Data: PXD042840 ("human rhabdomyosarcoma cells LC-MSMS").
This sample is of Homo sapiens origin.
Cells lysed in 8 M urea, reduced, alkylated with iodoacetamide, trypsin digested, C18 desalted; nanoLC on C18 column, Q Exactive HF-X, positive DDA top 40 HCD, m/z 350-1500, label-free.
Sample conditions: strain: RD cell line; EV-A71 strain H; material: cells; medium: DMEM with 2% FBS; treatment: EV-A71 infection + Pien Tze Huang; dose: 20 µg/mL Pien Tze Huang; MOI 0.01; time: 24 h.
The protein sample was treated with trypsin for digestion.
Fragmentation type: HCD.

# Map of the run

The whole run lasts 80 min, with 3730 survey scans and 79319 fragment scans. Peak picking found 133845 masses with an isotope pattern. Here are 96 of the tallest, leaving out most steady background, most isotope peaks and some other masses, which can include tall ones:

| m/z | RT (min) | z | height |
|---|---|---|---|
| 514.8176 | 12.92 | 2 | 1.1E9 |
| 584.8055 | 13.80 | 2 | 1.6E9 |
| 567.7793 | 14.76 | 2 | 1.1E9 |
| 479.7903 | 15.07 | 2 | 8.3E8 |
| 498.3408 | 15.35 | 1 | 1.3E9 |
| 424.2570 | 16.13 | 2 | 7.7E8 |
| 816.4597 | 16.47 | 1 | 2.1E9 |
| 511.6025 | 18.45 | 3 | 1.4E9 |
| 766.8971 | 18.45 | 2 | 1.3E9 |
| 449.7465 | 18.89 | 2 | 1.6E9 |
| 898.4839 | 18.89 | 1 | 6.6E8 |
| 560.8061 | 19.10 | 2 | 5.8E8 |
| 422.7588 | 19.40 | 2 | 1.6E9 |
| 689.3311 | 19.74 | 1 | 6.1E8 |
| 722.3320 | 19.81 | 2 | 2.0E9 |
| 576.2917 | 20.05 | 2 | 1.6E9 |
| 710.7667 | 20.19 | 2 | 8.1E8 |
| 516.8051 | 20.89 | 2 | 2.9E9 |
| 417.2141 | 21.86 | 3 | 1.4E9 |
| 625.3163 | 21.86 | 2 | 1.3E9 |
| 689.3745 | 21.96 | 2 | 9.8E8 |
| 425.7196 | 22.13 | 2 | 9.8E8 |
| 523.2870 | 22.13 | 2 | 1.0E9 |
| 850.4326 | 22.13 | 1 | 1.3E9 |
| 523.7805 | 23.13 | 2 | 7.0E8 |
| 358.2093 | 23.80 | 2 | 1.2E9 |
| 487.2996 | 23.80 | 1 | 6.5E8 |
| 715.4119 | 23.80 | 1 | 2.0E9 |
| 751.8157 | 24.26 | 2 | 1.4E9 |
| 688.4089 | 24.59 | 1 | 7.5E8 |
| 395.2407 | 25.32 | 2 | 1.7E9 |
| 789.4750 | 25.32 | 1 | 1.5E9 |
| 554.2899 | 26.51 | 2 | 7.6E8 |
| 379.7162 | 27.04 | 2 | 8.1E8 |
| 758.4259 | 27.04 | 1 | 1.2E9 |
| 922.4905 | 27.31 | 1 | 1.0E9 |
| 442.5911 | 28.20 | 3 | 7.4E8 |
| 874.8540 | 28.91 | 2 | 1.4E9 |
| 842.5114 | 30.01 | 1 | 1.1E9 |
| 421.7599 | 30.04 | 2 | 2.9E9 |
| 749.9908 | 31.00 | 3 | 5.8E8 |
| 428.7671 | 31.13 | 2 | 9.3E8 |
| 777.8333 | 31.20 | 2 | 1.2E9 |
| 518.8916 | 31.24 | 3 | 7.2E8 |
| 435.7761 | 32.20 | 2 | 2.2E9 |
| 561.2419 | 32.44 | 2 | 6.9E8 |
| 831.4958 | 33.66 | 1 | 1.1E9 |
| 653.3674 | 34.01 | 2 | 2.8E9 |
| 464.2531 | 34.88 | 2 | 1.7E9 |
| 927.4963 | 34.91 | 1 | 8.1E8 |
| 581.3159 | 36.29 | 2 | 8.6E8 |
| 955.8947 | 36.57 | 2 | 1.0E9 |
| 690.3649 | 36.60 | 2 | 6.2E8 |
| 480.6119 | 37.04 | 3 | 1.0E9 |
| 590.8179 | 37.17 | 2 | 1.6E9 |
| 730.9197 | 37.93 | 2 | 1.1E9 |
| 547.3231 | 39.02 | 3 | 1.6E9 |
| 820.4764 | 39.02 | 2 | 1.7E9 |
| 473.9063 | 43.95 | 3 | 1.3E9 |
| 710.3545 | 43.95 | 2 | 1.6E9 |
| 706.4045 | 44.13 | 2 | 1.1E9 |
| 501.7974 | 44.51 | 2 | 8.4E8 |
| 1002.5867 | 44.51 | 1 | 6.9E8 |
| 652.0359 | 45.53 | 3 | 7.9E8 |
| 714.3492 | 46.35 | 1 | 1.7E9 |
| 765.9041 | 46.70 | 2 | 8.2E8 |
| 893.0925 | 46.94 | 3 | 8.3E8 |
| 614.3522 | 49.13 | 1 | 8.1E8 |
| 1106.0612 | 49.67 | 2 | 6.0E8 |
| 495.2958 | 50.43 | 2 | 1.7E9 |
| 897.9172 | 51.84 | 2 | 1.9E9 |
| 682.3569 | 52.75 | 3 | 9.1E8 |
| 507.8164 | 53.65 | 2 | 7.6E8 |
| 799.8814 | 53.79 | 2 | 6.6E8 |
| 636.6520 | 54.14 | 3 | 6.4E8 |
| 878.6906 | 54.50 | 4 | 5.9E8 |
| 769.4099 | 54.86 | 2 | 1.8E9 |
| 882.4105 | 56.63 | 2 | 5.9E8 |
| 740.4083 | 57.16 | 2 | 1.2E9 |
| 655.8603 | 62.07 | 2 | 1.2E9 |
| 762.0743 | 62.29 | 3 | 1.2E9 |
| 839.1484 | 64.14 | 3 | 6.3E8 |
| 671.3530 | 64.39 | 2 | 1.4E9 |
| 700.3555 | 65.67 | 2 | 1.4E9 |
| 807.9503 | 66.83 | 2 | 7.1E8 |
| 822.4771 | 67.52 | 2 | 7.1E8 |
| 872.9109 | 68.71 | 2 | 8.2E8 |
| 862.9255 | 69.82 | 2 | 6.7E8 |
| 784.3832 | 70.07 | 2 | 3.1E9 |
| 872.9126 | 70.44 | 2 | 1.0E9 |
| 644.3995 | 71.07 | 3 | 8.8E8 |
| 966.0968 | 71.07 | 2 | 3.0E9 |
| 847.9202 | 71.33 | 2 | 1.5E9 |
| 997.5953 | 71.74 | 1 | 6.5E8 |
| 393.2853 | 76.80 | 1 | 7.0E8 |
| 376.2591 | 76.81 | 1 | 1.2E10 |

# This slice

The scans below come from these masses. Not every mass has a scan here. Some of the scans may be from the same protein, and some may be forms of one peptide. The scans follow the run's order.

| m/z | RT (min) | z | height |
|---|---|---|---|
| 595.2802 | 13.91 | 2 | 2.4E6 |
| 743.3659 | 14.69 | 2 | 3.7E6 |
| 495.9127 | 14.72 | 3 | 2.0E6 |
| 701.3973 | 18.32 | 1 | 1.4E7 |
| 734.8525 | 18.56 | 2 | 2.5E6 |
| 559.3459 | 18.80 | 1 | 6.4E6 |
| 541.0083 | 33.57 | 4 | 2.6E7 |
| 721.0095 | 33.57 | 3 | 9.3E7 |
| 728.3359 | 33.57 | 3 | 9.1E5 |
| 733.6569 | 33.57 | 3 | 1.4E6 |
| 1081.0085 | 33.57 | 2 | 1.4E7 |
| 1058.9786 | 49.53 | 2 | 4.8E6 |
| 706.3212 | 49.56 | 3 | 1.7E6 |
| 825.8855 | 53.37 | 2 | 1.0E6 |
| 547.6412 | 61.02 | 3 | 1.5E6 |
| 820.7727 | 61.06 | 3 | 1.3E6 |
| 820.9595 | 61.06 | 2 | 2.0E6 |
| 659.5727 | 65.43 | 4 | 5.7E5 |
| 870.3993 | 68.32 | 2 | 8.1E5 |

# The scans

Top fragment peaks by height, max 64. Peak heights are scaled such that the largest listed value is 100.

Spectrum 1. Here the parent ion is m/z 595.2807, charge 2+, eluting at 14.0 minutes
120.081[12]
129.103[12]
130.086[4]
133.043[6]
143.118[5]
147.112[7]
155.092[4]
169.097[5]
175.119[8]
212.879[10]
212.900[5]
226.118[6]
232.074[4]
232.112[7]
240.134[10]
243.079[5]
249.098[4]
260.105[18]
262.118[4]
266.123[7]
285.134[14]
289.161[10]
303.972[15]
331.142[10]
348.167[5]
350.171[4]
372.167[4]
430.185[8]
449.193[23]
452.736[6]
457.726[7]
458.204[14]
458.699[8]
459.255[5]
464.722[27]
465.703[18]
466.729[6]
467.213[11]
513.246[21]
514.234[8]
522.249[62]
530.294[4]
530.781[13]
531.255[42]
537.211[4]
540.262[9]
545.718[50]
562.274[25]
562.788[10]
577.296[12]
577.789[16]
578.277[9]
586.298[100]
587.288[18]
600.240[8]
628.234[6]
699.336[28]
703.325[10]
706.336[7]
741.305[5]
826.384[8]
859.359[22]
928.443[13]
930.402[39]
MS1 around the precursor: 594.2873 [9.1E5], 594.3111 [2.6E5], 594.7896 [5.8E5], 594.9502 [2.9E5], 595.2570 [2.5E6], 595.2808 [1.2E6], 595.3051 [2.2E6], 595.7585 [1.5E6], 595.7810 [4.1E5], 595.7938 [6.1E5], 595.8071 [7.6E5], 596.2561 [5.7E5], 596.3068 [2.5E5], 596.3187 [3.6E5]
ID: FNPQYHNNR (prob. 0.90)
Protein: SPATS2-like protein (SPATS2L, Q9NUQ6)
Annotation: Imm-F = 120.081 | y1 = 175.119 | b2 = 262.118 | y2 = 289.161 | y7(2+) = 464.722 | y4-H2O = 522.249 | y4 = 540.262 | y5 = 703.325 | y7 = 928.443
Likely also present: VC(cam)AC(cam)HLC(cam)GGR/2 at m/z 595.26, with b2 = 260.105 | b3 = 331.142 | y4 = 449.193 | y5 = 562.274 | b5 = 628.234 | y6 = 699.336 | y7 = 859.359 | y8 = 930.402

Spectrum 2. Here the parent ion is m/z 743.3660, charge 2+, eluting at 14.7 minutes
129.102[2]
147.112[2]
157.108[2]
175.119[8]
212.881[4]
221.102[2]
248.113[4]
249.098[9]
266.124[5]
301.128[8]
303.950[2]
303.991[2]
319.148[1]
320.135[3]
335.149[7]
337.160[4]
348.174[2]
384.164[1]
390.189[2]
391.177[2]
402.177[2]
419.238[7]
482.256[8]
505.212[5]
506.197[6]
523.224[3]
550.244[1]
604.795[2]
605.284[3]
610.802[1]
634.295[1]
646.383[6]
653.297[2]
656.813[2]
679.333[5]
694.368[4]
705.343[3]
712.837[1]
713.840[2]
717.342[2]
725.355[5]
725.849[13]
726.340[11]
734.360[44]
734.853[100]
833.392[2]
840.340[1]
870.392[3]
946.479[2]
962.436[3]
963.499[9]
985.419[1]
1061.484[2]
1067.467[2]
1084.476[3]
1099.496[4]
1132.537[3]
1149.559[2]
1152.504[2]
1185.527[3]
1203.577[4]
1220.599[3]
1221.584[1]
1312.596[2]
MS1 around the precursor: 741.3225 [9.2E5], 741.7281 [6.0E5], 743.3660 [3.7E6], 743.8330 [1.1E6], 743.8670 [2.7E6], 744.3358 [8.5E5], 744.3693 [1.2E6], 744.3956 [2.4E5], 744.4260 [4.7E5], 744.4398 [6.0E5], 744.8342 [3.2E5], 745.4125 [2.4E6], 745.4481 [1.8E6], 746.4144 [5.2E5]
ID: QHAADTSEARPFR (prob. 0.99)
Protein: SPATS2-like protein (SPATS2L, Q9NUQ6)
Annotation: y1-H2O = 157.108 | y1 = 175.119 | b2-H2O = 248.113 | b2-NH3 = 249.098 | b2 = 266.124 | b3-H2O = 319.148 | b3-NH3 = 320.135 | b3 = 337.160 | b4-H2O = 390.189 | y3 = 419.238 | y8(2+) = 482.256 | b5-H2O = 505.212 | b5-NH3 = 506.197 | b5 = 523.224 | y11(2+) = 610.802 | y5 = 646.383 | y12(2+) = 679.333 | precursor-H2O(2+) = 734.360 | precursor-NH3(2+) = 734.853 | b8 = 840.340 | y8-NH3 = 946.479 | y8 = 963.499 | y10-NH3 = 1132.537 | y10 = 1149.559 | y11-NH3 = 1203.577 | y11 = 1220.599
Likely also present: MQQHEQALADC(cam)R/2 at m/z 743.83, with y2 = 335.149 | y5 = 634.295 | y7 = 833.392 | y8 = 962.436 | y9 = 1099.496 | b10 = 1152.504

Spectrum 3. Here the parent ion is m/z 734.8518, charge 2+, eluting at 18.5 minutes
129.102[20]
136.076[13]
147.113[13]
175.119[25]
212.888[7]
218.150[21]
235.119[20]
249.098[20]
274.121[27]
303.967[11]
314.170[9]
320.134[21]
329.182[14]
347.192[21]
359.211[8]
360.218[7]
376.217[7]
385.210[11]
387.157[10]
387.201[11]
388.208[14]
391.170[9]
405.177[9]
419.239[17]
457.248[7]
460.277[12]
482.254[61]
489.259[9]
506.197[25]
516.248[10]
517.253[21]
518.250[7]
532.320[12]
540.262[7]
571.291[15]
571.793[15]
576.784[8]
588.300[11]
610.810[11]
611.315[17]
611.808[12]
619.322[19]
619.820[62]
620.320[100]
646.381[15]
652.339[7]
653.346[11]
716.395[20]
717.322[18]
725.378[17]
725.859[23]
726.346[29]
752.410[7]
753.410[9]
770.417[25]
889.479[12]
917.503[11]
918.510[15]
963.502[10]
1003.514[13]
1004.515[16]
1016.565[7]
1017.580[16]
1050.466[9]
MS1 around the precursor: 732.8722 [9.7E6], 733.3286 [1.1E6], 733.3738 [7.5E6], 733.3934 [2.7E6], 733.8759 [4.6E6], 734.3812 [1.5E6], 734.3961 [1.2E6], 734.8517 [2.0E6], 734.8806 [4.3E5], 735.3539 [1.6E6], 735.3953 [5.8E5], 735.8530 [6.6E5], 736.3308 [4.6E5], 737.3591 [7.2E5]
Relative to scan 2, this peptide measures about 17.03 Da lighter. Recurring here: scan 2's y1, y3, y5, y8, y8(2+) and y11(2+). Shifted by that mass: that scan's b2 to 249.098, b3 to 320.134, b5 to 506.197.
ID: (pyro)-QHAADTSEARPFR (prob. 0.99)
Protein: SPATS2-like protein (SPATS2L, Q9NUQ6)
Annotation: y1 = 175.119 | b2 = 249.098 | b3 = 320.134 | y6(2+) = 388.208 | b4 = 391.170 | y3 = 419.239 | y8(2+) = 482.254 | b5 = 506.197 | y11(2+) = 610.810 | y5 = 646.381 | precursor-NH3(2+) = 726.346 | y8 = 963.502 | b10 = 1050.466

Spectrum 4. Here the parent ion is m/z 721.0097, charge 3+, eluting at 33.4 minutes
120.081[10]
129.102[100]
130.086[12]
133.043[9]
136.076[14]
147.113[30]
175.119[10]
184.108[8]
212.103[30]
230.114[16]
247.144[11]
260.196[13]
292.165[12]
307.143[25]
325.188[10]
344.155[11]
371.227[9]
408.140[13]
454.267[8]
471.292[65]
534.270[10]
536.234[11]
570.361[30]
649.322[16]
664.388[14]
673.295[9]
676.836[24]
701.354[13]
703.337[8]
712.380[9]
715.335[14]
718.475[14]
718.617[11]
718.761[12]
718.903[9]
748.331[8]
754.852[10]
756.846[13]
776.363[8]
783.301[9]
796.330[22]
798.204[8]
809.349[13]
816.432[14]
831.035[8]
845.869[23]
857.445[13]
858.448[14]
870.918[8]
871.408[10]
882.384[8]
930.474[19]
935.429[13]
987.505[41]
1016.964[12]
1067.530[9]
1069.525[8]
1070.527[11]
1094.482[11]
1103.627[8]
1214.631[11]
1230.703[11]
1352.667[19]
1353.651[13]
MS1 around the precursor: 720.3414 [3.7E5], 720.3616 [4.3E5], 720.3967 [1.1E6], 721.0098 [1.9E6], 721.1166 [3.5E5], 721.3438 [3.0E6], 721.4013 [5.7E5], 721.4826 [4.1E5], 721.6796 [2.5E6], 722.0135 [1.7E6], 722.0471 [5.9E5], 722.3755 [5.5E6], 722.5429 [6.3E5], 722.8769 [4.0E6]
ID: KYEDIC(cam)PSTHNMDVPNIK (prob. 0.99)
Protein: Eukaryotic translation initiation factor 5A-1 (EIF5A, P63241) (or a close relative)
Annotation: y1-H2O = 129.102 | y1-NH3 = 130.086 | Imm-C(cam) = 133.043 | Imm-Y = 136.076 | y1 = 147.113 | internal-PN-CO = 184.108 | internal-PN = 212.103 | y2 = 260.196 | b2 = 292.165 | internal-PNI = 325.188 | internal-YED = 408.140 | y4-NH3 = 454.267 | y4 = 471.292 | y9(2+) = 534.270 | b4 = 536.234 | y5 = 570.361 | b5 = 649.322 | b11(2+) = 673.295 | y12(2+) = 676.836 | precursor-NH3(3+) = 715.335 | y13-NH3(2+) = 748.331 | y13(2+) = 756.846 | b13(2+) = 796.330 | b6 = 809.349 | y7 = 816.432 | b14(2+) = 845.869 | y8 = 930.474 | y16(2+) = 935.429 | y17(2+) = 1016.964 | y9 = 1067.530 | b9 = 1094.482 | y12 = 1352.667

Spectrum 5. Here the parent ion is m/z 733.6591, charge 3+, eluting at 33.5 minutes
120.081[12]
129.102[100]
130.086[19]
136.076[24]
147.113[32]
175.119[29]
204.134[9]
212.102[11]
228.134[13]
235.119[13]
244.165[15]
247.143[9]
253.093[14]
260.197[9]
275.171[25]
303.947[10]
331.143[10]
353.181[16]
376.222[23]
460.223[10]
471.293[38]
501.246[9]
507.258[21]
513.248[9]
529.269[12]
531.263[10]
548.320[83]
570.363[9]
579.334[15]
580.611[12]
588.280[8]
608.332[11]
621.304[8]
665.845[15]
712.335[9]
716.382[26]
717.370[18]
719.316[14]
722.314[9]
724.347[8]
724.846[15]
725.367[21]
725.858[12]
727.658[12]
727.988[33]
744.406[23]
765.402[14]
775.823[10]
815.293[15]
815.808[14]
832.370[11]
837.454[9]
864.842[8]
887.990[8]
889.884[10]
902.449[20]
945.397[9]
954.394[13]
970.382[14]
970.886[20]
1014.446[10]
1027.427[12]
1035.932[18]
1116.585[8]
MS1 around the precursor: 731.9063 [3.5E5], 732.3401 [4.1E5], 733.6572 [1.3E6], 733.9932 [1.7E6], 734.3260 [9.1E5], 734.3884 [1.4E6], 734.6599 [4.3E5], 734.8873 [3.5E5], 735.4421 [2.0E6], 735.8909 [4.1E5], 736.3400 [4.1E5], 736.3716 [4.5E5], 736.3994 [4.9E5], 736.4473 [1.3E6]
Relative to scan 4, this peptide measures about 37.95 Da heavier. Shared peaks include that scan's y1, y2, y4 and y5. Moved by the same mass, divided by the ion's charge: that scan's b13(2+) to 815.293, b14(2+) to 864.842, y13(2+) to 775.823, y16(2+) to 954.394, y17(2+) to 1035.932.
ID: KYEDIC(cam)PSTHNMDVPNIK with a calcium ion in place of two protons (+37.947 Da); the site is not settled (prob. 0.90)
Protein: Eukaryotic translation initiation factor 5A-1 (EIF5A, P63241) (or a close relative)
Annotation: y1-H2O = 129.102 | y1-NH3 = 130.086 | Imm-Y = 136.076 | y1 = 147.113 | y2 = 260.197 | y4 = 471.293 | y5 = 570.363 | precursor-H2O(3+) = 727.658 | precursor-NH3(3+) = 727.988 | y13(2+) = 775.823 | b13(2+) = 815.293 | y14(2+) = 832.370 | b14(2+) = 864.842 | y15(2+) = 889.884 | y16-H2O(2+) = 945.397 | y16(2+) = 954.394 | b16(2+) = 970.382 | b16(2+)+i = 970.886 | y17-NH3(2+) = 1027.427 | y17(2+) = 1035.932

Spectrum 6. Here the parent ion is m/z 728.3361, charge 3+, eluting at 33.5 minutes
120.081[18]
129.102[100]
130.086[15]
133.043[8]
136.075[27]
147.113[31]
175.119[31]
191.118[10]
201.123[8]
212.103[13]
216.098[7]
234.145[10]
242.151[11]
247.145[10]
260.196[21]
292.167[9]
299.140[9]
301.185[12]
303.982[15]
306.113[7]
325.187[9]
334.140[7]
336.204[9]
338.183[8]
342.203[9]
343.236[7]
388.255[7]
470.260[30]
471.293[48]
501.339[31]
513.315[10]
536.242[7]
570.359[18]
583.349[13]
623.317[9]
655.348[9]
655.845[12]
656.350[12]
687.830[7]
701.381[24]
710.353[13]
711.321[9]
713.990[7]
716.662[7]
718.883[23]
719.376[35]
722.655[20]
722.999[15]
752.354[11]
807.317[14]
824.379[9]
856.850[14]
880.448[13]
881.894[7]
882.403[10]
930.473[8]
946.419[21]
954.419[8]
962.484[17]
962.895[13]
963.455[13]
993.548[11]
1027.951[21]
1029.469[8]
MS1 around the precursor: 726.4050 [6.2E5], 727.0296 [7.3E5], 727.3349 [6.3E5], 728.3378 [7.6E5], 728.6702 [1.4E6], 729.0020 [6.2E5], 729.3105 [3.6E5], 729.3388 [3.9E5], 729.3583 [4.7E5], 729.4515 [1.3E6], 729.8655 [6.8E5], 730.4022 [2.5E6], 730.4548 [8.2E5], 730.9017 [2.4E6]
Against scan 4, this peptide measures about 21.98 Da heavier. Recurring here: that scan's b2, b4, y1, y2, y4 and y5. Moved by the same mass, divided by the ion's charge: scan 4's b13(2+) to 807.317, b14(2+) to 856.850, y12(2+) to 687.830, y16(2+) to 946.419, y17(2+) to 1027.951.
ID: KYEDIC(cam)PSTHNMDVPNIK + a sodium ion in place of a proton (+21.982 Da) (site open) (prob. 0.90)
Protein: Eukaryotic translation initiation factor 5A-1 (EIF5A, P63241) (or a close relative)
Annotation: y1-H2O = 129.102 | y1-NH3 = 130.086 | Imm-C(cam) = 133.043 | Imm-Y = 136.075 | y1 = 147.113 | y2 = 260.196 | b2 = 292.167 | internal-PNI = 325.187 | y4 = 471.293 | b4 = 536.242 | y5 = 570.359 | y12(2+) = 687.830 | precursor-NH3(3+) = 722.655 | b13(2+) = 807.317 | y14(2+) = 824.379 | b14(2+) = 856.850 | y15(2+) = 881.894 | y15(2+)+i = 882.403 | y16(2+) = 946.419 | y17(2+) = 1027.951

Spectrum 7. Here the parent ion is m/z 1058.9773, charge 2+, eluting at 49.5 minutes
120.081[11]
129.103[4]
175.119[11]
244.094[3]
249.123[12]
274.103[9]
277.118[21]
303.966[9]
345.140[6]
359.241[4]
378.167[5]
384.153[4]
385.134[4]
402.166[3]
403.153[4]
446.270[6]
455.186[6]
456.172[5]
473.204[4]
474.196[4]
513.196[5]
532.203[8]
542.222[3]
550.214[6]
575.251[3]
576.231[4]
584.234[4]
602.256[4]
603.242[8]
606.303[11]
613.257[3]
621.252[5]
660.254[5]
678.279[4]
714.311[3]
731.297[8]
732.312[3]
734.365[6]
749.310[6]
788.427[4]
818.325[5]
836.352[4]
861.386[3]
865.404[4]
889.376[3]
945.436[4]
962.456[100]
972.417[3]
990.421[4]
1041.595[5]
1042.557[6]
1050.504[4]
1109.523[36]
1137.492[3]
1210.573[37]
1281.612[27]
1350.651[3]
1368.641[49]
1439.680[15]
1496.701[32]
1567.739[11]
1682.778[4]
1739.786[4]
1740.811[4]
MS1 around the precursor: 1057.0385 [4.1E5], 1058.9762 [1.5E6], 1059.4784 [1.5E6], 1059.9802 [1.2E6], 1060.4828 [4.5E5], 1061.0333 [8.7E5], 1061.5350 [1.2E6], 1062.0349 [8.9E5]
ID: FETGDAGASATFPMQC(cam)SALR (prob. 0.99)
Protein: Eukaryotic translation initiation factor 5A-1 (EIF5A, P63241) (or a close relative)
Annotation: Imm-F = 120.081 | y1 = 175.119 | internal-GDA = 244.094 | a2 = 249.123 | internal-TGD = 274.103 | b2 = 277.118 | internal-TGDA = 345.140 | y3 = 359.241 | b3 = 378.167 | y4 = 446.270 | b5-H2O = 532.203 | b5 = 550.214 | b6-H2O = 603.242 | y5 = 606.303 | b6 = 621.252 | b7 = 678.279 | b8-H2O = 731.297 | y6 = 734.365 | b8 = 749.310 | b9-H2O = 818.325 | y17-H2O(2+) = 861.386 | y7 = 865.404 | b10-H2O = 889.376 | y8-NH3 = 945.436 | y8 = 962.456 | b11-H2O = 990.421 | y9 = 1109.523 | b12-H2O = 1137.492 | y10 = 1210.573 | y11 = 1281.612 | y12 = 1368.641 | y13 = 1439.680 | y14 = 1496.701 | y15 = 1567.739 | y16 = 1682.778 | y17 = 1739.786

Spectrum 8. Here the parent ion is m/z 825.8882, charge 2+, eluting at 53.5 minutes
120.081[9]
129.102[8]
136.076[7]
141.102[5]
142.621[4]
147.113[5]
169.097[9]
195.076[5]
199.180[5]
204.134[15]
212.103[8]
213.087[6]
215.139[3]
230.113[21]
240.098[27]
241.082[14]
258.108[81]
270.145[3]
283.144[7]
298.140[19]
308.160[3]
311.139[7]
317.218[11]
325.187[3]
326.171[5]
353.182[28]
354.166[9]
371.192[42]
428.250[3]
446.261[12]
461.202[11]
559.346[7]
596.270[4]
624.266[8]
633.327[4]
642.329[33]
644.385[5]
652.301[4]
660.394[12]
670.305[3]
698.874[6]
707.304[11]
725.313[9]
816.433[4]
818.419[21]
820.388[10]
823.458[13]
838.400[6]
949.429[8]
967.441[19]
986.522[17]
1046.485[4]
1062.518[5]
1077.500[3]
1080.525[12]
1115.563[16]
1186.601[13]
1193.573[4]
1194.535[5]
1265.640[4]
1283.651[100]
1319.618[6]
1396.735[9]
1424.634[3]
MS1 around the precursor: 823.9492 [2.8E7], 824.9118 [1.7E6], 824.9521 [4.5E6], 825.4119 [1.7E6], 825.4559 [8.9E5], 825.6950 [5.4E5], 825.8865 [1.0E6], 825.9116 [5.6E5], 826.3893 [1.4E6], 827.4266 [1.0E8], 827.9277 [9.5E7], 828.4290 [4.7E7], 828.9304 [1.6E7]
ID: YFFFDDGN(deam)GLKGNR (prob. 0.50)
Protein: Signal peptidase complex subunit 3 (SPCS3, P61009), if the peptide is right
Annotation: Imm-F = 120.081 | Imm-Y = 136.076 | a2 = 283.144 | b2 = 311.139 | y6 = 644.385 | y8 = 816.433 | y10 = 1046.485

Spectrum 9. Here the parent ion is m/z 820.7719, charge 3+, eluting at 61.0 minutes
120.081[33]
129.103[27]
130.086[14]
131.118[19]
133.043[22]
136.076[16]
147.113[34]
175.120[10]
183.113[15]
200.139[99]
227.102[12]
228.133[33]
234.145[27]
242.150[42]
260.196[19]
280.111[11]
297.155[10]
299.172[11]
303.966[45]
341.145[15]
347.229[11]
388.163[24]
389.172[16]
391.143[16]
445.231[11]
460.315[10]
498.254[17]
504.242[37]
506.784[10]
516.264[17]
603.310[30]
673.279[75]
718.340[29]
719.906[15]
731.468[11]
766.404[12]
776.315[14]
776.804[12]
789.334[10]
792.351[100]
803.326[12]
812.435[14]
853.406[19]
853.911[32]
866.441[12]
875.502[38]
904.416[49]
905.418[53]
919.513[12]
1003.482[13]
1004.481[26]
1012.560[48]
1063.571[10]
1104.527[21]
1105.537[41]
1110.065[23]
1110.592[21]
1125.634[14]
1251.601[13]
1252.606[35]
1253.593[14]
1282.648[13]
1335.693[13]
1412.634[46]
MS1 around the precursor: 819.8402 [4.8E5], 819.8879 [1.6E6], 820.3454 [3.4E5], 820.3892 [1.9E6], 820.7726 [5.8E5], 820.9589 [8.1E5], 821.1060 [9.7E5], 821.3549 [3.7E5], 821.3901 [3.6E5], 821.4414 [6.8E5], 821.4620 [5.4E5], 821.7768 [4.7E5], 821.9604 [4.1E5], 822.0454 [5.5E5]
ID: ATRDSC(cam)KTTIEAIHGLMSQVIK at M+1 (prob. 0.85)
Protein: COP9 signalosome complex subunit 5 (COPS5, Q92905)
Annotation: y1-H2O = 129.103 | y1-NH3 = 130.086 | Imm-C(cam) = 133.043 | y1 = 147.113 | y2 = 260.196 | y9(2+) = 506.784 | b6-H2O = 673.279 | y13(2+) = 719.906 | y15-NH3(2+) = 812.435 | y8 = 875.502 | y9 = 1012.560 | y10 = 1125.634

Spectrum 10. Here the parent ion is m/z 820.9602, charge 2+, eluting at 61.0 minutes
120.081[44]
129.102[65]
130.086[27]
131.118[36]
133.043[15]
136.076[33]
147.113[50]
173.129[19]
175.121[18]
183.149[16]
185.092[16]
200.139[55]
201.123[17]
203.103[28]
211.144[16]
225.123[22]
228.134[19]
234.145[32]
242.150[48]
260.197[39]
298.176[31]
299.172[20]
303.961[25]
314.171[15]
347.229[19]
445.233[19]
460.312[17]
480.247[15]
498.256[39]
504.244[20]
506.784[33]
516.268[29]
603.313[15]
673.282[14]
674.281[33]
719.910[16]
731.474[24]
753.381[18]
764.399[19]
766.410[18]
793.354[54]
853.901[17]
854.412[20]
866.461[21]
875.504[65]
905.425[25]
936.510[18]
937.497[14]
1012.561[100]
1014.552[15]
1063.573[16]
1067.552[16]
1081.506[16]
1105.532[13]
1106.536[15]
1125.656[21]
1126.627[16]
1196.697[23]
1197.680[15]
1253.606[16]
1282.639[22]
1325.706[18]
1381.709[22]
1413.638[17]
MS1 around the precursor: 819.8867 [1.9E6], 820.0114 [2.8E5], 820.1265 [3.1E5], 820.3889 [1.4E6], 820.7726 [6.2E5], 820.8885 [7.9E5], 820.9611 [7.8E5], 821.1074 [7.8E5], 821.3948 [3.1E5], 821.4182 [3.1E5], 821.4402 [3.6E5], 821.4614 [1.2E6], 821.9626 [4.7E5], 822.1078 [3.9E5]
ID: TTIEAIHGLMSQVIK (prob. 0.99)
Protein: COP9 signalosome complex subunit 5 (COPS5, Q92905)
Annotation: y1-H2O = 129.102 | y1-NH3 = 130.086 | y1 = 147.113 | b2-H2O = 185.092 | b2 = 203.103 | y2 = 260.197 | b3-H2O = 298.176 | internal-IEA = 314.171 | b4 = 445.233 | b5-H2O = 498.256 | y9(2+) = 506.784 | b5 = 516.268 | y13(2+) = 719.910 | b7 = 766.410 | y8 = 875.504 | b9 = 936.510 | y9 = 1012.561 | b10 = 1067.552 | y10 = 1125.656 | y11 = 1196.697 | b12 = 1282.639 | y12 = 1325.706 | b13 = 1381.709

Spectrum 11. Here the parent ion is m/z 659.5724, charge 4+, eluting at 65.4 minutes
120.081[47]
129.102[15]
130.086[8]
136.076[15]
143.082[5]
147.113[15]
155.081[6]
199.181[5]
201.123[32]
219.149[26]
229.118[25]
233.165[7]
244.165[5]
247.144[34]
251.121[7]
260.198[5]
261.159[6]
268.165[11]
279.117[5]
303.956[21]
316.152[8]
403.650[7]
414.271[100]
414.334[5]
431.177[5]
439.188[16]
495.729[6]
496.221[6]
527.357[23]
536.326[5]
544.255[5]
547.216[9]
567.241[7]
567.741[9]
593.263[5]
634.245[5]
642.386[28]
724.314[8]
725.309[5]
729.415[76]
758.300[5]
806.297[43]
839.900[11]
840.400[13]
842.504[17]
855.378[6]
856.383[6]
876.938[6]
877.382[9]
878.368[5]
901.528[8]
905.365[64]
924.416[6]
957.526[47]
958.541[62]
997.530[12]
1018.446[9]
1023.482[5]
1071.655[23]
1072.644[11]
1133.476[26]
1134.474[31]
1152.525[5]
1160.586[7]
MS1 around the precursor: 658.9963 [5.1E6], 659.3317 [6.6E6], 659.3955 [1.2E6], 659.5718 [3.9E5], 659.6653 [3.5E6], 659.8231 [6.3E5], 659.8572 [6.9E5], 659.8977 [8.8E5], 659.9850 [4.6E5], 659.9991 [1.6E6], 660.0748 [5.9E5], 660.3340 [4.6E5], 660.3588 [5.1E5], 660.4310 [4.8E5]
ID: AAFAELHNC(cam)IIDKEVSLMAEMDK (prob. 0.90)
Protein: SPATS2-like protein (SPATS2L, Q9NUQ6)
Annotation: Imm-F = 120.081 | y1-H2O = 129.102 | y1-NH3 = 130.086 | b2 = 143.082 | y1 = 147.113 | y5 = 593.263 | y6 = 724.314 | y8 = 924.416 | y9 = 1023.482 | y10 = 1152.525

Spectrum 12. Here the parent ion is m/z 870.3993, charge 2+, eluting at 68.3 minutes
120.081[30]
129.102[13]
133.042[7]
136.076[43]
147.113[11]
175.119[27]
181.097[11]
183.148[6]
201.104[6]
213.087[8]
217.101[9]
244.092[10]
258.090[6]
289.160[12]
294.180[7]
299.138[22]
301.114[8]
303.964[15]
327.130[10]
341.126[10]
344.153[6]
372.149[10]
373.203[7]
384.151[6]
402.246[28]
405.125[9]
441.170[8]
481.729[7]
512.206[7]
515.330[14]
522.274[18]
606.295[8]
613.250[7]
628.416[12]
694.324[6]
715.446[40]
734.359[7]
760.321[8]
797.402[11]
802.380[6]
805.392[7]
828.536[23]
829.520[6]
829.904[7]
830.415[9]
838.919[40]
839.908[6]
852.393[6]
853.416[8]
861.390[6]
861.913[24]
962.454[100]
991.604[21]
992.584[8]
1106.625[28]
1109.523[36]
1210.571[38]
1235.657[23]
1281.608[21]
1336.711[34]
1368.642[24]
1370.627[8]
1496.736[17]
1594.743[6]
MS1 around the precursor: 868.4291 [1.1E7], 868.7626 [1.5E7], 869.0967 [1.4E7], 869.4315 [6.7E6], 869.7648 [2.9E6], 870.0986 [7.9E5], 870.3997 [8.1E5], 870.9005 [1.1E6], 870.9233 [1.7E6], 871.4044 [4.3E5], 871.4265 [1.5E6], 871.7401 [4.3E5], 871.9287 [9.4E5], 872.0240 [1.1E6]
Relative to scan 7, this peptide measures about 377.16 Da lighter. Recurring here: scan 7's y1, y5, y6, y8, y9, y10, y11 and y12. Moved by the same mass: scan 7's b6 to 244.092 (b3 here), b7 to 301.114 (b4 here), b8 to 372.149 (b5 here).
ID: GDAGASATFPMQC(cam)SALR (prob. 0.99)
Protein: Eukaryotic translation initiation factor 5A-1 (EIF5A, P63241) (or a close relative)
Annotation: Imm-F = 120.081 | Imm-C(cam) = 133.042 | y1 = 175.119 | b3 = 244.092 | b4 = 301.114 | b5 = 372.149 | b6-H2O = 441.170 | y8(2+) = 481.729 | b7-H2O = 512.206 | y5 = 606.295 | b8-H2O = 613.250 | y6 = 734.359 | b9-H2O = 760.321 | precursor-H2O(2+) = 861.390 | y8 = 962.454 | y9 = 1109.523 | y10 = 1210.571 | y11 = 1281.608 | y12 = 1368.642

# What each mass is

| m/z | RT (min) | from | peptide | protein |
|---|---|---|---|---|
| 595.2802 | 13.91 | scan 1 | FNPQYHNNR | SPATS2L |
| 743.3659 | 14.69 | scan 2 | QHAADTSEARPFR | SPATS2L |
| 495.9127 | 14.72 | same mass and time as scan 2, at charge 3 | QHAADTSEARPFR | SPATS2L |
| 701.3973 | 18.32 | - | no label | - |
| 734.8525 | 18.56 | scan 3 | (pyro)-QHAADTSEARPFR | SPATS2L |
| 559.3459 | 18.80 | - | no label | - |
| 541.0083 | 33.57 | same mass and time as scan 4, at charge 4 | KYEDIC(cam)PSTHNMDVPNIK | EIF5A (or a close relative) |
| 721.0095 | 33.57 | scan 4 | KYEDIC(cam)PSTHNMDVPNIK | EIF5A (or a close relative) |
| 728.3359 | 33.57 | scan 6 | KYEDIC(cam)PSTHNMDVPNIK + a sodium ion in place of a proton (+21.982 Da) (site open) | EIF5A (or a close relative) |
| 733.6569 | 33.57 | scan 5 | KYEDIC(cam)PSTHNMDVPNIK plus a calcium ion in place of two protons (+37.947 Da), site not determined | EIF5A (or a close relative) |
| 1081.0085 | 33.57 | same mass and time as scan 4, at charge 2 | KYEDIC(cam)PSTHNMDVPNIK | EIF5A (or a close relative) |
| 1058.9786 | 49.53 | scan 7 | FETGDAGASATFPMQC(cam)SALR | EIF5A (or a close relative) |
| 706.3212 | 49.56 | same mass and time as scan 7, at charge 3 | FETGDAGASATFPMQC(cam)SALR | EIF5A (or a close relative) |
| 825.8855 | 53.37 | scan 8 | YFFFDDGN(deam)GLKGNR (uncertain) | SPCS3, if the peptide is right |
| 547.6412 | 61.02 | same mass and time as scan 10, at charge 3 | TTIEAIHGLMSQVIK | COPS5 |
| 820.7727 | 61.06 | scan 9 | ATRDSC(cam)KTTIEAIHGLMSQVIK at M+1 | COPS5 |
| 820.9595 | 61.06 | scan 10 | TTIEAIHGLMSQVIK | COPS5 |
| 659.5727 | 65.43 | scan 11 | AAFAELHNC(cam)IIDKEVSLMAEMDK | SPATS2L |
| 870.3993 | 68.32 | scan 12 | GDAGASATFPMQC(cam)SALR | EIF5A (or a close relative) |

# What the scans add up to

- Scans 1, 2, 3 and 11: 3 peptides of SPATS2-like protein (SPATS2L, Q9NUQ6). These scans cover residues 255-277, 437-445 and 512-524 of its 558 residues.
- Scans 4, 5, 6, 7 and 12: 3 peptides of Eukaryotic translation initiation factor 5A-1 (EIF5A, P63241). These scans cover residues 7-26 and 68-85 of its 154 residues. Each could also come from a close relative.
- Scans 9 and 10: 2 peptides of COP9 signalosome complex subunit 5 (COPS5, Q92905). These scans cover residues 303-324 of its 334 residues.